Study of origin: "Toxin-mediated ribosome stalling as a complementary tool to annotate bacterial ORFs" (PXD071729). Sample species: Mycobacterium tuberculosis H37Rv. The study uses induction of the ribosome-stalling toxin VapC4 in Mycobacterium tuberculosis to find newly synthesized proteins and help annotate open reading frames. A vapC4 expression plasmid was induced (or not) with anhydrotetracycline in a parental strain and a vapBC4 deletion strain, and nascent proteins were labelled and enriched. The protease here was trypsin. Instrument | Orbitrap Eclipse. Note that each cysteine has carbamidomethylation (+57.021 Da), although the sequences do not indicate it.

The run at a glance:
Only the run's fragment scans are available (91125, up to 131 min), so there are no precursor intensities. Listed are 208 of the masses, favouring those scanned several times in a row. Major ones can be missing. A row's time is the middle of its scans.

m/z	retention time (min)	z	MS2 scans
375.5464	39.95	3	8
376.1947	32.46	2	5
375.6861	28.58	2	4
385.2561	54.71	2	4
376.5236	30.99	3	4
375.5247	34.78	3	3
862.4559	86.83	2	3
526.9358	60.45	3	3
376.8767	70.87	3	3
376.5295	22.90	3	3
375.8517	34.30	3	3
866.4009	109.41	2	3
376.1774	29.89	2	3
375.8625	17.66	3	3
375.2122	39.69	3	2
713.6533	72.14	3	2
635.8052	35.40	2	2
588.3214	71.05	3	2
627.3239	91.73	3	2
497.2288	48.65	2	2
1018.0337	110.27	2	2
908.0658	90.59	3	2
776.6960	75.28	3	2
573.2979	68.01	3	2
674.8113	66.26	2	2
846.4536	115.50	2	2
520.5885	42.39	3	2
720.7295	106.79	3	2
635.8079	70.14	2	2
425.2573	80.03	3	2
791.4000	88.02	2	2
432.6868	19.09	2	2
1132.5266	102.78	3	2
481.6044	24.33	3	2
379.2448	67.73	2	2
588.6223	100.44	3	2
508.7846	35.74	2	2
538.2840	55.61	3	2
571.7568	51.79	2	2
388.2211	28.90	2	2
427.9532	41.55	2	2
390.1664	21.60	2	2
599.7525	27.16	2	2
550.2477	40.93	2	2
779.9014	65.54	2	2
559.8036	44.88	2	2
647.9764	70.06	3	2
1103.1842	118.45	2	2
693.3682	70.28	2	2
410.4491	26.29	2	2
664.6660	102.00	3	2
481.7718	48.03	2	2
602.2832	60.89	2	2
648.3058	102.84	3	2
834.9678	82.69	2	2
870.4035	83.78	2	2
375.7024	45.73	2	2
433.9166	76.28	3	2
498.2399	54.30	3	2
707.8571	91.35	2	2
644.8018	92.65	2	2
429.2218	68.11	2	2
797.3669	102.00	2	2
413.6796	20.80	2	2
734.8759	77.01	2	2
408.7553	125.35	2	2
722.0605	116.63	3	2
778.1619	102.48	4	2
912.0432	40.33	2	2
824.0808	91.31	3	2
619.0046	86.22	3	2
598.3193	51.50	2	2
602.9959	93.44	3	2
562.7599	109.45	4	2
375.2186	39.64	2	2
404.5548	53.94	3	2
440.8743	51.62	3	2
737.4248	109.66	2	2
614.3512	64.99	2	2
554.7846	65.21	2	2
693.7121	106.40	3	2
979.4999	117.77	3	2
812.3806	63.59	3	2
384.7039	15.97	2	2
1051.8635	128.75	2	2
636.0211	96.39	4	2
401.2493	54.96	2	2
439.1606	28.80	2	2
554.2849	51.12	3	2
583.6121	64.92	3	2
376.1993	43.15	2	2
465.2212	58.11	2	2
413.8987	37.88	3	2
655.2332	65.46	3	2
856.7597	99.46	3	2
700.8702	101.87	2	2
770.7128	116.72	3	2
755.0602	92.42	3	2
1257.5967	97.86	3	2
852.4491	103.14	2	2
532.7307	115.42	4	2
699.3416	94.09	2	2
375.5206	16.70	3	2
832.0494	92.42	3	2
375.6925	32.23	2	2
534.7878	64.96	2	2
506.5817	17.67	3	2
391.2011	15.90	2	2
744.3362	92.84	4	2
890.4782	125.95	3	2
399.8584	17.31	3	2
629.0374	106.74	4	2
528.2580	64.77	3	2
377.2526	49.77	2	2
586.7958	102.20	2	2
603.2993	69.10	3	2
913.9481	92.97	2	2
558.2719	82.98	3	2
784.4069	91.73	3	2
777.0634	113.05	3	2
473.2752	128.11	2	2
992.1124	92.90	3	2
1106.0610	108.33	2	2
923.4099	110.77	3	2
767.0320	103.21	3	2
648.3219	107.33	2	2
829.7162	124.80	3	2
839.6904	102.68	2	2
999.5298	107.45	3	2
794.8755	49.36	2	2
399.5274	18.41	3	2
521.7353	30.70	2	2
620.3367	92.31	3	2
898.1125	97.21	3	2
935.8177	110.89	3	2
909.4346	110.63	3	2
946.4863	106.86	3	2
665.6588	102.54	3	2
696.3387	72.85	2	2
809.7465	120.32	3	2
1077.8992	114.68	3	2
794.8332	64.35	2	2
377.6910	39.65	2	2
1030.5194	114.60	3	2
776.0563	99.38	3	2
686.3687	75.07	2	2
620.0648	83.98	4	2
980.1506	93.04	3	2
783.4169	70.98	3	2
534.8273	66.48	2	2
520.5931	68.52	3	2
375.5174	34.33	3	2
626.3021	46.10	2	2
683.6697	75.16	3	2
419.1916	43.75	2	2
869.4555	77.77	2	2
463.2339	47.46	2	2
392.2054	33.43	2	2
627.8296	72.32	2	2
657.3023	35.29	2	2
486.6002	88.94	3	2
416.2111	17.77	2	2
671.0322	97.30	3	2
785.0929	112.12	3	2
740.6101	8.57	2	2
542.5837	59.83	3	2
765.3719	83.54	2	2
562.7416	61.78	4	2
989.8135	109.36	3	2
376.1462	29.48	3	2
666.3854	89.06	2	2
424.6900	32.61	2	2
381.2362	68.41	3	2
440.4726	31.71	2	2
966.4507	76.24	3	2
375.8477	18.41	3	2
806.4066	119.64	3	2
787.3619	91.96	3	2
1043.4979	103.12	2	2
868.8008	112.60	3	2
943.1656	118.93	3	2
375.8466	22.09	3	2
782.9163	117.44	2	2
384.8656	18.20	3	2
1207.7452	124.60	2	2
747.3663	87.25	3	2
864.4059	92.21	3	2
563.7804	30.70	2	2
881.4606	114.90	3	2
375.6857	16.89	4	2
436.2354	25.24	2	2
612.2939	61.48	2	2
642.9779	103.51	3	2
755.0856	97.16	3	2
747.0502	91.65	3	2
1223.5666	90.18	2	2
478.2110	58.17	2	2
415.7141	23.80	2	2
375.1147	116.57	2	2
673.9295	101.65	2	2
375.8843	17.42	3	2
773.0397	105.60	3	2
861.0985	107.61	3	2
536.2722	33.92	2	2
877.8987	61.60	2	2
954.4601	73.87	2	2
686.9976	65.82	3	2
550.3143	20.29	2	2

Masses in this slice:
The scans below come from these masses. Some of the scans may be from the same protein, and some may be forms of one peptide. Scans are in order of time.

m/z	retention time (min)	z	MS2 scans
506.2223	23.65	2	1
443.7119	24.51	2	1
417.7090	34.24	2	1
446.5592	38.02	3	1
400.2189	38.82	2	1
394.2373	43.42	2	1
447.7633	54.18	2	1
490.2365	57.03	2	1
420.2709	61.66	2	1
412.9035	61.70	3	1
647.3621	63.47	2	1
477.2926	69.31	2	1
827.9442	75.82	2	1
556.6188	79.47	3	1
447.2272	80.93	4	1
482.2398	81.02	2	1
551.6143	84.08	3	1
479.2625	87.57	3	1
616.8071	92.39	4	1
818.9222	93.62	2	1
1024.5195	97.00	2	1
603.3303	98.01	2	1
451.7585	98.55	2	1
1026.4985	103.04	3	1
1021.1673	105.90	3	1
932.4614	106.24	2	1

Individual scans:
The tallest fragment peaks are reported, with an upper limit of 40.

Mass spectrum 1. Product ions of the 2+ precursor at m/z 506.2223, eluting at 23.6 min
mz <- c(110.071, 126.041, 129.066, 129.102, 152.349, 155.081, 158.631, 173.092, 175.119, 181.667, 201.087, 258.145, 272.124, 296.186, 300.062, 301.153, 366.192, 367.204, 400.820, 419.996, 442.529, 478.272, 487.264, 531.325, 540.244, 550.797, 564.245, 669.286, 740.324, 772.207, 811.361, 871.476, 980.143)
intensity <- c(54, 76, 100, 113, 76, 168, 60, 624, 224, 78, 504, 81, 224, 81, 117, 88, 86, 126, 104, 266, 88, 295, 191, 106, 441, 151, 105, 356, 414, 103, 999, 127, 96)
Best match: AEAAESYDR
Match confidence: very high
What each peak is:
y7	811.361
a2	173.092
b2	201.087
y4	540.244
y6	740.324
y5	669.286
b3	272.124
y1	175.119

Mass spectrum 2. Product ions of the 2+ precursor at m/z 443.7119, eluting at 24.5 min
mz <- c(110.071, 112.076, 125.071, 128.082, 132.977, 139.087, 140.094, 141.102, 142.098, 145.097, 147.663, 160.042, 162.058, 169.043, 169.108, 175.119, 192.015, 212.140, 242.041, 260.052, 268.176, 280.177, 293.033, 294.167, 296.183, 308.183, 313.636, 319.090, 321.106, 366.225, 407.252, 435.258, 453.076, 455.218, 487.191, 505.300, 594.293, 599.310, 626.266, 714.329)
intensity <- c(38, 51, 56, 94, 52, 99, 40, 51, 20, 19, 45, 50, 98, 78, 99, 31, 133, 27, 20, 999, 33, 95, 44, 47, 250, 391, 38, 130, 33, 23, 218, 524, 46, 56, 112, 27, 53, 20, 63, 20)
Best match: TADWHTR
Match confidence: high
What each peak is:
imm. H	110.071
y1	175.119
y4	599.310
y5	714.329
a2	145.097

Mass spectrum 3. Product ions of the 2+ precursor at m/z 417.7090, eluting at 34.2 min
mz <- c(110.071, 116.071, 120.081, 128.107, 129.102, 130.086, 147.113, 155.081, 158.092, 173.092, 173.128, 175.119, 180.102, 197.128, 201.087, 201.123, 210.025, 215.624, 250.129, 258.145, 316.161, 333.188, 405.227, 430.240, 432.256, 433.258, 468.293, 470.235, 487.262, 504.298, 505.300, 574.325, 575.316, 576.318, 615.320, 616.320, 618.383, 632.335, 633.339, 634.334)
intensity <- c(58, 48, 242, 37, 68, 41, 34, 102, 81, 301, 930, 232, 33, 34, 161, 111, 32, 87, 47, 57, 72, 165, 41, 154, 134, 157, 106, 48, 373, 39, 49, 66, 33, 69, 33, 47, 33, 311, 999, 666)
Best match: AEFGPSAR
Match confidence: very high
What each peak is:
y6	634.334
y5	487.262
a2	173.092
imm. F	120.081
y1	175.119
y3	333.188
b2	201.087
y4	430.240
int. GP	155.081
y4²⁺	215.624
y1-NH3	158.092
y3-NH3	316.161
y5-NH3	470.235
y6-H2O	616.320

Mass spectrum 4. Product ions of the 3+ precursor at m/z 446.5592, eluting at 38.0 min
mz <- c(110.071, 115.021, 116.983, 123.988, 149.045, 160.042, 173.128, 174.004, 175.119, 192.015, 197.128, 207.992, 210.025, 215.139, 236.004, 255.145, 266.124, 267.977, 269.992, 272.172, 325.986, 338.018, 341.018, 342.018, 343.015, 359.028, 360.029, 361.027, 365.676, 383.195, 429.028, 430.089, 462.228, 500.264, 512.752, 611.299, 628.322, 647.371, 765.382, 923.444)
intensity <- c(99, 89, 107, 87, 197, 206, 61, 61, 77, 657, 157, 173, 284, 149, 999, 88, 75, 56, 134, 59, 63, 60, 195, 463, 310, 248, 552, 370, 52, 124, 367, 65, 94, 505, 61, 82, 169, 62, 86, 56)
Best match: ELATSAHQPMPR
Match confidence: very high
What each peak is:
y4	500.264
y5	628.322
a2	215.139
y6²⁺	383.195
imm. H	110.071
y8²⁺	462.228
y2-NH3	255.145
y6	765.382
y5-NH3	611.299
y1	175.119
y9²⁺	512.752
y2	272.172
y8	923.444

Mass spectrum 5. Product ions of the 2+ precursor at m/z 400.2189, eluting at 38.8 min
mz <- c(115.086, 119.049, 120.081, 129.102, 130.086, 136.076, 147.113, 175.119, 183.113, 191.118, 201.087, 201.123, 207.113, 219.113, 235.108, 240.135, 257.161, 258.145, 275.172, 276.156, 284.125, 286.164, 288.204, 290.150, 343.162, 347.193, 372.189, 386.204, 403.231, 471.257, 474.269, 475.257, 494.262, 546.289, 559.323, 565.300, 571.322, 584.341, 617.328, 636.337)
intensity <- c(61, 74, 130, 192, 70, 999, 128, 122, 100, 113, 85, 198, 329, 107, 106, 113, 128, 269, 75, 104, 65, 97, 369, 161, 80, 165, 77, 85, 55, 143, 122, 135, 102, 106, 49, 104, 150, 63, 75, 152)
Best match: EVPADLR
Match confidence: high
What each peak is:
y2	288.204
a2	201.123
y5	571.322
y4	474.269
y1	175.119
y5²⁺	286.164
y3-NH3	386.204
int. PAD	284.125
y3	403.231

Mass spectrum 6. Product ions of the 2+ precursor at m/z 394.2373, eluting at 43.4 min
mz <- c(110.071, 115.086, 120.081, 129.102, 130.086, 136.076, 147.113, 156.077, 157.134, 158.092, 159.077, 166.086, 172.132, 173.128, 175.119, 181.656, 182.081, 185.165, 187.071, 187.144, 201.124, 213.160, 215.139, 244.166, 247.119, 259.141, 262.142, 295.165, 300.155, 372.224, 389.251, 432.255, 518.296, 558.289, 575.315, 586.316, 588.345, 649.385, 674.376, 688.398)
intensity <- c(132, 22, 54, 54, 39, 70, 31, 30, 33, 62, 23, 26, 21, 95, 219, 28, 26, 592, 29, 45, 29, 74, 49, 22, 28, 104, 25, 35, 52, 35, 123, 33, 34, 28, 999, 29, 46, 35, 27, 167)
Best match: VIGELTR
Match confidence: very high
What each peak is:
y5	575.315
a2	185.165
y1	175.119
y6	688.398
y3	389.251
y2-NH3	259.141
b2	213.160
y1-NH3	158.092
int. IGE	300.155
int. LT	215.139
int. LT-CO	187.144
y3-NH3	372.224
y4	518.296
int. GE	187.071
y5-NH3	558.289
int. GE-CO	159.077

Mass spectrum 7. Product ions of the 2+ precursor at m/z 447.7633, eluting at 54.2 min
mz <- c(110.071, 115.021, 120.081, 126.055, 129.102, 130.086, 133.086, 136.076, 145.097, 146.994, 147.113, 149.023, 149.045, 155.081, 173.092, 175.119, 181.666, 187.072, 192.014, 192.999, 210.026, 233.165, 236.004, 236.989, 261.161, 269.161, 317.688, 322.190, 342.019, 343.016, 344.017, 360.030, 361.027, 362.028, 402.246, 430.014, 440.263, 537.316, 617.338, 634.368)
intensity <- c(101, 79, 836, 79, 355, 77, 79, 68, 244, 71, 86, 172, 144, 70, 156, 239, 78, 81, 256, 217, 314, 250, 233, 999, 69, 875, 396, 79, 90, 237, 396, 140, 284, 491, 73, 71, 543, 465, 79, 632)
Best match: FLPPPAPR
Match confidence: high
What each peak is:
y5²⁺	269.161
imm. F	120.081
y6	634.368
y4	440.263
y5	537.316
y6²⁺	317.688
a2	233.165
y1	175.119
y6-NH3	617.338
b2	261.161

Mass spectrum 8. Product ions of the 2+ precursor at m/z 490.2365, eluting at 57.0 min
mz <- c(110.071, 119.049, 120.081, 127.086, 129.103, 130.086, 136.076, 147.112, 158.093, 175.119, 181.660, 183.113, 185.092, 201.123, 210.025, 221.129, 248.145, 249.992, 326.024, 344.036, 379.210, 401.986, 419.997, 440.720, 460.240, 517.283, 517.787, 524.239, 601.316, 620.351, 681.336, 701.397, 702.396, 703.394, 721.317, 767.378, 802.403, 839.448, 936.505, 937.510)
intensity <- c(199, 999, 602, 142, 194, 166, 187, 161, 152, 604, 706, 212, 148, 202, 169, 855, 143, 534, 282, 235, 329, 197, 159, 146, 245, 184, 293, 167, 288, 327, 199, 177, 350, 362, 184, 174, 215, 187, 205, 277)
Best match: DPM[Oxidation]QIFGR
Match confidence: very high
What each peak is:
y1	175.119
imm. F	120.081
y6-CH4SO	703.394
y3	379.210
y5	620.351
y6	767.378
y1-NH3	158.093
a2	185.092

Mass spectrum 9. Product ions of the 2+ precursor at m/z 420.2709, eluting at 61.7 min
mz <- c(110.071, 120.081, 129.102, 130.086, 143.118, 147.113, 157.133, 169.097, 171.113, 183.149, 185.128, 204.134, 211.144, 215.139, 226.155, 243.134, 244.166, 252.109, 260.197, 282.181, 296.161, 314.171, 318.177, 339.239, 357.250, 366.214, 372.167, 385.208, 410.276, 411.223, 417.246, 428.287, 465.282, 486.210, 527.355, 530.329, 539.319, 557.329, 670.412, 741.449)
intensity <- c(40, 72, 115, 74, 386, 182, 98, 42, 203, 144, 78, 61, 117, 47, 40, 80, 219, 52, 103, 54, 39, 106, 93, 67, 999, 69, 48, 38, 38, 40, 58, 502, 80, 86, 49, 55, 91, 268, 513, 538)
Best match: QALAVLPK
Match confidence: very high
What each peak is:
y3	357.250
y2	244.166
y1	147.113
y1-H2O	129.102
b5-H2O	465.282
y1-NH3	130.086
b4-H2O	366.214
y3-H2O	339.239
y5	527.355
y2-H2O	226.155
b3-NH3	296.161
Likely interfering peptide: VALEAPLK, charge 2, m/z 420.76; its peaks: b2 171.113, y2 260.197, y4 428.287, y5 557.329, y6 670.412, y7 741.449

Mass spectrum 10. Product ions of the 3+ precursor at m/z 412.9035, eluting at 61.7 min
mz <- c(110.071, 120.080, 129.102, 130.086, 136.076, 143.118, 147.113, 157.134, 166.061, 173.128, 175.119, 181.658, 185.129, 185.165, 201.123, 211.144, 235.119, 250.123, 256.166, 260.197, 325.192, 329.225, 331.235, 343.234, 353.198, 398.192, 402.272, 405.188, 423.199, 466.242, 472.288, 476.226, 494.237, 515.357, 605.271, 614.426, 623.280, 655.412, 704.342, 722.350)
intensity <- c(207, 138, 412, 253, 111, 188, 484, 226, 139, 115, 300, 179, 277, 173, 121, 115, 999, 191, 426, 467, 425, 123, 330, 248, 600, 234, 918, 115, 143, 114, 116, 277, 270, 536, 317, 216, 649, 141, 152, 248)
Best match: PHTSAEVIAALK
Match confidence: very high
What each peak is:
b2	235.119
y4	402.272
b6	623.280
y5	515.357
y1	147.113
y2	260.197
int. IAA	256.166
y1-H2O	129.102
y3	331.235
b6-H2O	605.271
int. IA	185.129
b5-H2O	476.226
b5	494.237
y1-NH3	130.086
b7	722.350
int. IA-CO	157.134
y6	614.426
imm. H	110.071
b7-H2O	704.342
b4	423.199
b4-H2O	405.188
a5	466.242

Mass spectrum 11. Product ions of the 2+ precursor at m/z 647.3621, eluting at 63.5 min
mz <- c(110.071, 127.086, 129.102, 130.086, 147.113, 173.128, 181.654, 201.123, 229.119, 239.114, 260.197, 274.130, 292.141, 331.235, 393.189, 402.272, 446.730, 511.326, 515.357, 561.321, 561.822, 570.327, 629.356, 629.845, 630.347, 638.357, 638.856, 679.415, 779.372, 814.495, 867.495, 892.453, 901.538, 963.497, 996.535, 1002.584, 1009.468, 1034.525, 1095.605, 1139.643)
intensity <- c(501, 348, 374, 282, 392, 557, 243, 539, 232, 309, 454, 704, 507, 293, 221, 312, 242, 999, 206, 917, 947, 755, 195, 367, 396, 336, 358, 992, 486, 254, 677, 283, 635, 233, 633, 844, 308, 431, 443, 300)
Relative to scan 10, this peptide measures about 57.02 Da heavier. Shared peaks include that scan's y1, y2, y3, y4 and y5. Moved by the same mass: that scan's b2 to 292.141 (b3 here), b7 to 779.372 (b8 here).
Best match: GPHTSAEVIAALK
Match confidence: very high
What each peak is:
y11-H2O²⁺+i	561.822
y11-H2O²⁺	561.321
y10	1002.584
y11²⁺	570.327
b3-H2O	274.130
y9	901.538
int. EV-CO	201.123
b3	292.141
imm. H	110.071
b8	779.372
y2	260.197
b11	1034.525
y1	147.113
y1-H2O	129.102
p-H2O²⁺+i	638.856
a2	127.086
p-H2O²⁺	638.357
y4	402.272
int. HT	239.114
y11	1139.643
y3	331.235
b9	892.453
y1-NH3	130.086
b9²⁺	446.730
b10	963.497
int. EV	229.119
b4	393.189
y5	515.357

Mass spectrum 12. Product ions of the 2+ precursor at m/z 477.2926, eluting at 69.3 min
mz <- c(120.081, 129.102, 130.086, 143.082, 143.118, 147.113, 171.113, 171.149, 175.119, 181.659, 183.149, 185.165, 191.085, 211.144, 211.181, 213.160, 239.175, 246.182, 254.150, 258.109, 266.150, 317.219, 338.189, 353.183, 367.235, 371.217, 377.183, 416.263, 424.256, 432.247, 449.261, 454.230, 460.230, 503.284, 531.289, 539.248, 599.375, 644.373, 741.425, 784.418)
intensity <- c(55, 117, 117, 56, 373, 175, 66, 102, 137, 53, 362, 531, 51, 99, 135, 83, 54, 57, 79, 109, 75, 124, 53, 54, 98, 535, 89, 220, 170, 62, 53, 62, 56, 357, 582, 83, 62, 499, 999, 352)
Best match: VIPLDQIR
Match confidence: very high
What each peak is:
y6	741.425
y4	531.289
y6²⁺	371.217
a2	185.165
y5	644.373
int. IP-CO	183.149
y3	416.263
y1	175.119
int. IP	211.144
b2	213.160
y4²⁺	266.150
int. PLDQ	454.230

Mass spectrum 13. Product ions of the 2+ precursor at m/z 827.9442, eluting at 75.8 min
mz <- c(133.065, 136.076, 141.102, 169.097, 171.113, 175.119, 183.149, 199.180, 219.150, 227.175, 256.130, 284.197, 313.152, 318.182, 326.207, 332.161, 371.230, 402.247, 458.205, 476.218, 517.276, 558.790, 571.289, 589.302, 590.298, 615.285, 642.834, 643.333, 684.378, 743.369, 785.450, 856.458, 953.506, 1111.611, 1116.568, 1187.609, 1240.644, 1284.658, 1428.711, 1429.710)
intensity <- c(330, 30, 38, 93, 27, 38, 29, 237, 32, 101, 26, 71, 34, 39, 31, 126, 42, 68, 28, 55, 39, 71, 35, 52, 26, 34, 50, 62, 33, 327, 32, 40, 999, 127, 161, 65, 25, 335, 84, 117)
Best match: IIGSPAYPIPEDQVR
Match confidence: very high
What each peak is:
y8	953.506
y11	1284.658
y6	743.369
a2	199.180
y9	1116.568
int. PAY	332.161
y13+i	1429.710
b2	227.175
int. PA	169.097
y13	1428.711
y9²⁺	558.790
b3	284.197
y3	402.247
y10	1187.609
y11²⁺+i	643.333
y11²⁺	642.834
b4	371.230
y7	856.458
y4	517.276
int. PA-CO	141.102
y1	175.119
int. GSPA	313.152
b7-H2O	684.378
imm. Y	136.076
int. IG	171.113
int. SPA	256.130

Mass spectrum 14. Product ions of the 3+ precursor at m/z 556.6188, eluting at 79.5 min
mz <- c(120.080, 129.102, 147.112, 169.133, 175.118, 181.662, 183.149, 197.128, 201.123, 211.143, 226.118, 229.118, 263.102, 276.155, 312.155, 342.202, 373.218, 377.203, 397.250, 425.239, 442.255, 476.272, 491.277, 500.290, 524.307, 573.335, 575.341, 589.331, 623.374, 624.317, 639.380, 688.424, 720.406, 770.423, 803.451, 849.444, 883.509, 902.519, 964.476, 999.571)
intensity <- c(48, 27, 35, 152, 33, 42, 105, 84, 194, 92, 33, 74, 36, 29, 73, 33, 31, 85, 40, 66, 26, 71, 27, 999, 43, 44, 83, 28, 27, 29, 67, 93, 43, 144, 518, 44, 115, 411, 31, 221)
Best match: LYISDTAAPNAFATGR
Match confidence: low
What each peak is:
imm. F	120.080
y1	175.118
y5²⁺	276.155
Likely interfering peptide: LPVDLVVTEK, charge 2, m/z 556.83; its peaks: y1 147.112, b2 211.143, y3 377.203, b4 425.239, y4 476.272, y5 575.341, y6 688.424, y7 803.451, y8 902.519, y9 999.571

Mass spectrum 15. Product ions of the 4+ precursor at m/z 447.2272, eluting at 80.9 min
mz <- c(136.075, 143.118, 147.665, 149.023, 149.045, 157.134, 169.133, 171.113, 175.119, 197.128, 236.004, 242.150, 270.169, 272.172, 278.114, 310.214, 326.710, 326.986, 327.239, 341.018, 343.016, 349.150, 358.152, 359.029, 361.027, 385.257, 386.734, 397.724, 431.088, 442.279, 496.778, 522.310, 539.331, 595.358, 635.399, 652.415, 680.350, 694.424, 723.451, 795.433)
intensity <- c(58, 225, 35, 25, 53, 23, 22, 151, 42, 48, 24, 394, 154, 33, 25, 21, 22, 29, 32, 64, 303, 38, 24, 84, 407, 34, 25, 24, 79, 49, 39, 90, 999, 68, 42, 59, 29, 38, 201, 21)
Best match: YNAVCSVYGHLHIPR
Match confidence: high
What each peak is:
y4	522.310
imm. Y	136.075
y1	175.119
y5	635.399
y8²⁺	496.778
b3	349.150
y3	385.257
y2	272.172
b2	278.114
y6²⁺	386.734
Likely interfering peptide: GIALPGPLR, charge 2, m/z 447.28; its peaks: b2 171.113, b3 242.150, y4 442.279, y5 539.331, y6 652.415, y7 723.451

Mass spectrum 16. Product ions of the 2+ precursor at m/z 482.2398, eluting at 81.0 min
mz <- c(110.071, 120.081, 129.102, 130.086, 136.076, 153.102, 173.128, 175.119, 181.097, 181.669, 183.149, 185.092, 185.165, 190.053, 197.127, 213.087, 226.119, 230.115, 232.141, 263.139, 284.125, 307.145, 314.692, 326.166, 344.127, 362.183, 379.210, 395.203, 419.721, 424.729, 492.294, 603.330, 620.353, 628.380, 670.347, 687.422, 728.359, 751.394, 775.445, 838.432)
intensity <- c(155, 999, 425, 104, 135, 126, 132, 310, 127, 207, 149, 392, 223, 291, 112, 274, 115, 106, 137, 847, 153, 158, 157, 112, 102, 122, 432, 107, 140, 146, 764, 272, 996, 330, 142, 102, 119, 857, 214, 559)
Against scan 8, this peptide measures about 15.99 Da lighter. The peaks in common include scan 8's y1, y3 and y5. Moved by the same mass: that scan's y6 to 751.394.
Best match: DPMQIFGR
Match confidence: very high
What each peak is:
imm. F	120.081
y5	620.353
y6	751.394
y4	492.294
y3	379.210
a2	185.092
y1	175.119
b2	213.087
y5-NH3	603.330
y7²⁺	424.729
y2	232.141
y3-NH3	362.183
b3	344.127

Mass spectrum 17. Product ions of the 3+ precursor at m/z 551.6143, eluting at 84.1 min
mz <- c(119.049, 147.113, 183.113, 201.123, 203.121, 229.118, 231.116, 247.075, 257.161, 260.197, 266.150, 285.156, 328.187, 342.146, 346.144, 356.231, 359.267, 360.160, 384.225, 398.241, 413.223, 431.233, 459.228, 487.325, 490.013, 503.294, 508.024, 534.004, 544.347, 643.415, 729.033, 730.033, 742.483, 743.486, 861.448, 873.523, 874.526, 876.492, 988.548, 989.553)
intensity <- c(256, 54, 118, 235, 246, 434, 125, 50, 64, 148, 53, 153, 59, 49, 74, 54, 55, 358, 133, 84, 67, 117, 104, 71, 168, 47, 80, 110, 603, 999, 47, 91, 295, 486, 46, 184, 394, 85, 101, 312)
Best match: AEGITM[Oxidation]SAPYLSQLR
Match confidence: low
What each peak is:
y7	876.492
y4	503.294
Likely interfering peptide: LDMVVGGAVLK, charge 2, m/z 551.32; its peaks: y1 147.113, b2 229.118, y2 260.197, y3 359.267, b3 360.160, b4 459.228, y5 487.325, y6 544.347, y7 643.415, y8 742.483, y9 873.523, y10 988.548

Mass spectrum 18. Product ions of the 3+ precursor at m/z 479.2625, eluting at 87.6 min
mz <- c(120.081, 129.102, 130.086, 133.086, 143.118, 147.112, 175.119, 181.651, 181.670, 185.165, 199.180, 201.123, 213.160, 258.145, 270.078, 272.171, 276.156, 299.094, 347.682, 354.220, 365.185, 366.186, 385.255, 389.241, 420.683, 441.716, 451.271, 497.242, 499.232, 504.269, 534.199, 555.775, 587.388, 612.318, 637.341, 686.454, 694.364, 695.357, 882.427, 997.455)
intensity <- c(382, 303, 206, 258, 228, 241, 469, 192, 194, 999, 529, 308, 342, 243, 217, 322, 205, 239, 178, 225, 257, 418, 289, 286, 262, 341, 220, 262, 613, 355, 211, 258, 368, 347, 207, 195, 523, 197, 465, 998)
Best match: LVLIDGMGHDLPR
Match confidence: very high
What each peak is:
a2	185.165
y9	997.455
y9²⁺	499.232
y6	694.364
y1	175.119
y8	882.427
y11²⁺	612.318
b2	213.160
y8²⁺	441.716
y2	272.171
y3	385.255
y10²⁺	555.775
y5	637.341
y6²⁺	347.682

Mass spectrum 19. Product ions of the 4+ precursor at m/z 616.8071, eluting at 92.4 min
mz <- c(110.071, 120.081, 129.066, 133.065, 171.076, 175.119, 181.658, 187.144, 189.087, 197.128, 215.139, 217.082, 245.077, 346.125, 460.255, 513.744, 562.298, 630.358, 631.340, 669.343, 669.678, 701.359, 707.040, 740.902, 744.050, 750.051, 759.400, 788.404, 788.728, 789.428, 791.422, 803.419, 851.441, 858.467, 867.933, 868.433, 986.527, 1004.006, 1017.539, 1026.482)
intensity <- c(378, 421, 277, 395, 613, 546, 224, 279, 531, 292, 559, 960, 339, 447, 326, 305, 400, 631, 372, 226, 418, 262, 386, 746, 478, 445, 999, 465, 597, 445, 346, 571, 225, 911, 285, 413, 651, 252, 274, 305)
Best match: TDELDATHTPIFHQVEGLAVDR
Match confidence: very high
What each peak is:
y7	759.400
b2	217.082
y8	858.467
y13²⁺	740.902
y9	986.527
y6	630.358
y1	175.119
a2	189.087
b3	346.125
y20³⁺	750.051
imm. F	120.081
y18³⁺+i	669.678
y10²⁺	562.298
y19³⁺	707.040
imm. H	110.071
y14²⁺	791.422
int. DE	245.077
y4	460.255
y18³⁺	669.343
y15-NH3²⁺	851.441

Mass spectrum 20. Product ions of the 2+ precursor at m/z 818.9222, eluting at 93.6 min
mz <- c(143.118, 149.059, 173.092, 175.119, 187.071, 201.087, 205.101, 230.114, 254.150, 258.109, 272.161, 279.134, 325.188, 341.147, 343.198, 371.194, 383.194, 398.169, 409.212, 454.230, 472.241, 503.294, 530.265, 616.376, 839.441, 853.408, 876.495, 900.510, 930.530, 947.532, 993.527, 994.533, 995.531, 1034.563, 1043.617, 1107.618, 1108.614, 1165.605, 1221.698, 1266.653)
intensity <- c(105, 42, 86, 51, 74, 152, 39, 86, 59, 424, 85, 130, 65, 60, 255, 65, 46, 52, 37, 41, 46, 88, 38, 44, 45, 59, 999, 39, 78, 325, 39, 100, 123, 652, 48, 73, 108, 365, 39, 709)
Best match: AEGITMSAPYLSQLR
Match confidence: very high
What each peak is:
y7	876.495
y11	1266.653
y9	1034.563
b3	258.109
y10	1165.605
y8	947.532
a4	343.198
b2	201.087
y4	503.294
a2	173.092
a3	230.114
int. GIT	272.161
int. EG	187.071
b4	371.194
int. GIT-H2O	254.150
y1	175.119
b5	472.241
y5	616.376
b5-H2O	454.230

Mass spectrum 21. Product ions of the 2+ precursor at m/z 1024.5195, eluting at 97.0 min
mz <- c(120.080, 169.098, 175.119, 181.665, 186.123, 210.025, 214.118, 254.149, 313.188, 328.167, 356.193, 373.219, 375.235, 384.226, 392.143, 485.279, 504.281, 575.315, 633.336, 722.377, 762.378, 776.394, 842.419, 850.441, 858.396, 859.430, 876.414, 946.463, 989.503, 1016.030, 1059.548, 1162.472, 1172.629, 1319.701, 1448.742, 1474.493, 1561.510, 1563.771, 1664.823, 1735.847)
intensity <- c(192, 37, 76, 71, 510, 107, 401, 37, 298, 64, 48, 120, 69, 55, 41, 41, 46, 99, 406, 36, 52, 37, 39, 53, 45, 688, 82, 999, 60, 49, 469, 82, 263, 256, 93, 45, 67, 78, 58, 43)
Best match: NVVATDEFLLSPEPYPTR
Match confidence: very high
What each peak is:
y8	946.463
y7	859.430
a2	186.123
y9	1059.548
y5	633.336
b2	214.118
b3	313.188
y10	1172.629
y11	1319.701
imm. F	120.080
y3	373.219
y12	1448.742
b8	876.414
y13	1563.771
y1	175.119
b9	989.503
y14	1664.823
b4	384.226
y6	762.378
y3-NH3	356.193
b8-H2O	858.396
y15	1735.847
int. DEF	392.143

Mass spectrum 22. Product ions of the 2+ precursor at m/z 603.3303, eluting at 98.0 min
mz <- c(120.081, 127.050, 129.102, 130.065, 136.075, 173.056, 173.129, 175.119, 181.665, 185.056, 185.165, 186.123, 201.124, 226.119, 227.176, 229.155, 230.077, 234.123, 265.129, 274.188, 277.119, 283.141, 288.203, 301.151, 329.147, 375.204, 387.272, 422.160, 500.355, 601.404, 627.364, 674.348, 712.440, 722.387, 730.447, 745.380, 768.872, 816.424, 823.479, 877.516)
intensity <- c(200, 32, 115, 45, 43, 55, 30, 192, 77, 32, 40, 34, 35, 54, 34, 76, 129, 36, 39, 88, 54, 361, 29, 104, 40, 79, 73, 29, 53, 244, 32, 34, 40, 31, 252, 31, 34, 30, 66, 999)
Best match: GDGVFETLLVR
Match confidence: very high
What each peak is:
y7	877.516
y6	730.447
y5	601.404
imm. F	120.081
y1	175.119
b3	230.077
a4	301.151
y2	274.188
y3	387.272
b2	173.056
int. FE	277.119
y4	500.355
y6-H2O	712.440
b4	329.147
int. LL	227.176

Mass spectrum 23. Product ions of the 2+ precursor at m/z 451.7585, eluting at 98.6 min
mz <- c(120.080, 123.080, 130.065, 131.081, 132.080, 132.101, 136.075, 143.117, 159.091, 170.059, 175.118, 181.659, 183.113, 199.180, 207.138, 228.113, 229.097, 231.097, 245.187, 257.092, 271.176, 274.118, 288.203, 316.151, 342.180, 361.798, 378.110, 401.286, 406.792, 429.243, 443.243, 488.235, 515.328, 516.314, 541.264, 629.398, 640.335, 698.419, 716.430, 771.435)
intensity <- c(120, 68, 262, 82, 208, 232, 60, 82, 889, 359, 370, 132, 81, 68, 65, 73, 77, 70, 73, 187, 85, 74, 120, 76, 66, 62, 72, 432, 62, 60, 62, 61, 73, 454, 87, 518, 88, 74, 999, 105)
Best match: WSLDLLR
Match confidence: very high
What each peak is:
y6	716.430
imm. W	159.091
y5	629.398
y4	516.314
y3	401.286
y1	175.118
y2	288.203
y2-NH3	271.176
int. SLD	316.151
b2	274.118
y6-H2O	698.419
p-NH3²⁺	443.243

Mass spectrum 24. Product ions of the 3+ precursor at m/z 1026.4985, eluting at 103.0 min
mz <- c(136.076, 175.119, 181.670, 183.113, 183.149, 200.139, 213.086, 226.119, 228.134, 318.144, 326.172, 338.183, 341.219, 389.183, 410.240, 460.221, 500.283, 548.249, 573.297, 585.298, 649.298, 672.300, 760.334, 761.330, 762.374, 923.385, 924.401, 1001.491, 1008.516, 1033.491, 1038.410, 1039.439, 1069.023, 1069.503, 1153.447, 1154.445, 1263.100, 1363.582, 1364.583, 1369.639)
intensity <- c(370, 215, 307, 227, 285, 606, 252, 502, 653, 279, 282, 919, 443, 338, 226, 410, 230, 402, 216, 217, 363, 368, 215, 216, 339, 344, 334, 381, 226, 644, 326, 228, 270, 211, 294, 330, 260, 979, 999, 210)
Best match: QVLPDPQYAPGYLNDFGGHFVITPEM[Oxidation]R
Match confidence: high
What each peak is:
b2	228.134
y18²⁺	1033.491
a2	200.139
int. APG	226.119
b3	341.219
int. PQYA	460.221
y4	548.249
y18-CH4SO²⁺	1001.491
imm. Y	136.076
int. PDPQYA	672.300
y5	649.298
y6	762.374
int. PQY	389.183
int. LPD	326.172
int. PGY	318.144
y19²⁺	1069.023
y22²⁺	1263.100
y8	1008.516
y5-CH4SO	585.298
y9²⁺	573.297
y1	175.119

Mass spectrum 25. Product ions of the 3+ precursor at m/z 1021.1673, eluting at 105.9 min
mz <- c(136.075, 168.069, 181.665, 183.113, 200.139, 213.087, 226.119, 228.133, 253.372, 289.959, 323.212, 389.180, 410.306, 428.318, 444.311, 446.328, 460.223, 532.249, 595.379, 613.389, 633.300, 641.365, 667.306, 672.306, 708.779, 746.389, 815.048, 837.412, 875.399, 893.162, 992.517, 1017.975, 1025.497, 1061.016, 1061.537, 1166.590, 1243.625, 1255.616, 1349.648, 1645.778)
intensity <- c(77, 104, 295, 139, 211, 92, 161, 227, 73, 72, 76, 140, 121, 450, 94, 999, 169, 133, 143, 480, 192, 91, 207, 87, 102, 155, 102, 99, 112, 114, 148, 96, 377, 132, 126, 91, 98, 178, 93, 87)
Against scan 24, the neutral mass is about 15.99 Da lighter. Shared peaks include scan 24's b2. Moved by the same mass, divided by the ion's charge: that scan's y4 to 532.249, y5 to 633.300, y6 to 746.389, y8 to 992.517, y18²⁺ to 1025.497.
Best match: QVLPDPQYAPGYLNDFGGHFVITPEMR
Match confidence: high
What each peak is:
y18²⁺	1025.497
b2	228.133
a2	200.139
y5	633.300
int. PQYA	460.223
int. APG	226.119
y6	746.389
y8	992.517
int. PQY	389.180
y4	532.249
y19²⁺	1061.016
y11	1243.625
b11	1166.590
imm. Y	136.075
b3-H2O	323.212

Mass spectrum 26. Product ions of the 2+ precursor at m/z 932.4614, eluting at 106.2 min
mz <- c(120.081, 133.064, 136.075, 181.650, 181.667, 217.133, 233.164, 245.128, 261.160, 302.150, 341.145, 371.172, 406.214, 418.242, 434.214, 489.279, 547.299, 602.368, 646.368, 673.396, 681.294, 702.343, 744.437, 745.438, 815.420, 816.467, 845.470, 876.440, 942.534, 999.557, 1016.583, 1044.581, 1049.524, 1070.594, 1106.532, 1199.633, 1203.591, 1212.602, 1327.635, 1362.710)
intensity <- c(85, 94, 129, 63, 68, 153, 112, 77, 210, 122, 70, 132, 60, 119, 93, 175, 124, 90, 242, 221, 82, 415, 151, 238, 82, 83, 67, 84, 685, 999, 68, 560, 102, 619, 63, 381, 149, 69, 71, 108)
Best match: FLLYDYSFLPEGANSK
Match confidence: high
What each peak is:
y7	702.343
b2	261.160
imm. Y	136.075
a2	233.164
y10	1049.524
imm. F	120.081
y8	815.420
y12	1327.635
y11	1212.602

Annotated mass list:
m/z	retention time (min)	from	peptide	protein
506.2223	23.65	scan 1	AEAAESYDR	lipG
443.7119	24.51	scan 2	TADWHTR	pptH
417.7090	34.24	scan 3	AEFGPSAR	pheS
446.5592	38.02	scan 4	ELATSAHQPMPR	htpX
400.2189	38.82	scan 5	EVPADLR	Rv0146
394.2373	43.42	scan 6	VIGELTR	lipG
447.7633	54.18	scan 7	FLPPPAPR	lipG
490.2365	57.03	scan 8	DPM[Oxidation]QIFGR	pptH
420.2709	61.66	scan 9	QALAVLPK	pheS
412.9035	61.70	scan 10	PHTSAEVIAALK	espR
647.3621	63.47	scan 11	GPHTSAEVIAALK	espR
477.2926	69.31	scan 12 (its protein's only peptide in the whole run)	VIPLDQIR	Uncharacterized protein (O07804) (rests on one peptide)
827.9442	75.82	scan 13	IIGSPAYPIPEDQVR	lipG
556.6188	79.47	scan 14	LYISDTAAPNAFATGR (uncertain)	htpX, if the peptide is right
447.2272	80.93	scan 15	YNAVCSVYGHLHIPR	pptH
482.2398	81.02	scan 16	DPMQIFGR	pptH
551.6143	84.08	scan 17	AEGITM[Oxidation]SAPYLSQLR (uncertain)	espR, if the peptide is right
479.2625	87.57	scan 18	LVLIDGMGHDLPR	lipG
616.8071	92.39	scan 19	TDELDATHTPIFHQVEGLAVDR	pheS
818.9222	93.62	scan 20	AEGITMSAPYLSQLR	espR
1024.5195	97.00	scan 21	NVVATDEFLLSPEPYPTR	pptH
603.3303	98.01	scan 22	GDGVFETLLVR	Rv0812
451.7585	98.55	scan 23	WSLDLLR	pptH
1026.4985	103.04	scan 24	QVLPDPQYAPGYLNDFGGHFVITPEM[Oxidation]R	pptH
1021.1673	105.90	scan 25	QVLPDPQYAPGYLNDFGGHFVITPEMR	pptH
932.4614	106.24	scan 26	FLLYDYSFLPEGANSK	pptH

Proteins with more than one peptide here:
- Scans 1, 6, 7, 13 and 18: 5 peptides of Probable lipase/esterase LipG (lipG, P96935). These scans cover residues 154-161, 189-212, 271-283 and 289-295 of its 301 residues.
- Scans 2, 8, 15, 16, 21, 23, 24, 25 and 26: 7 peptides of [Acyl-carrier-protein] phosphodiesterase PptH (pptH, I6YEE1). These scans cover residues 61-67, 88-95, 133-148, 159-176, 230-251 and 282-308 of its 324 residues.
- Scans 3, 9 and 19: 3 peptides of Phenylalanine--tRNA ligase alpha subunit (pheS, P9WFU3). These scans cover residues 46-53, 202-223 and 240-247 of its 341 residues.
- Scans 10, 11 and 20: 3 peptides of Nucleoid-associated protein EspR (espR, P9WJB7). These scans cover residues 22-49 of its 132 residues. Scan 17 may belong here too.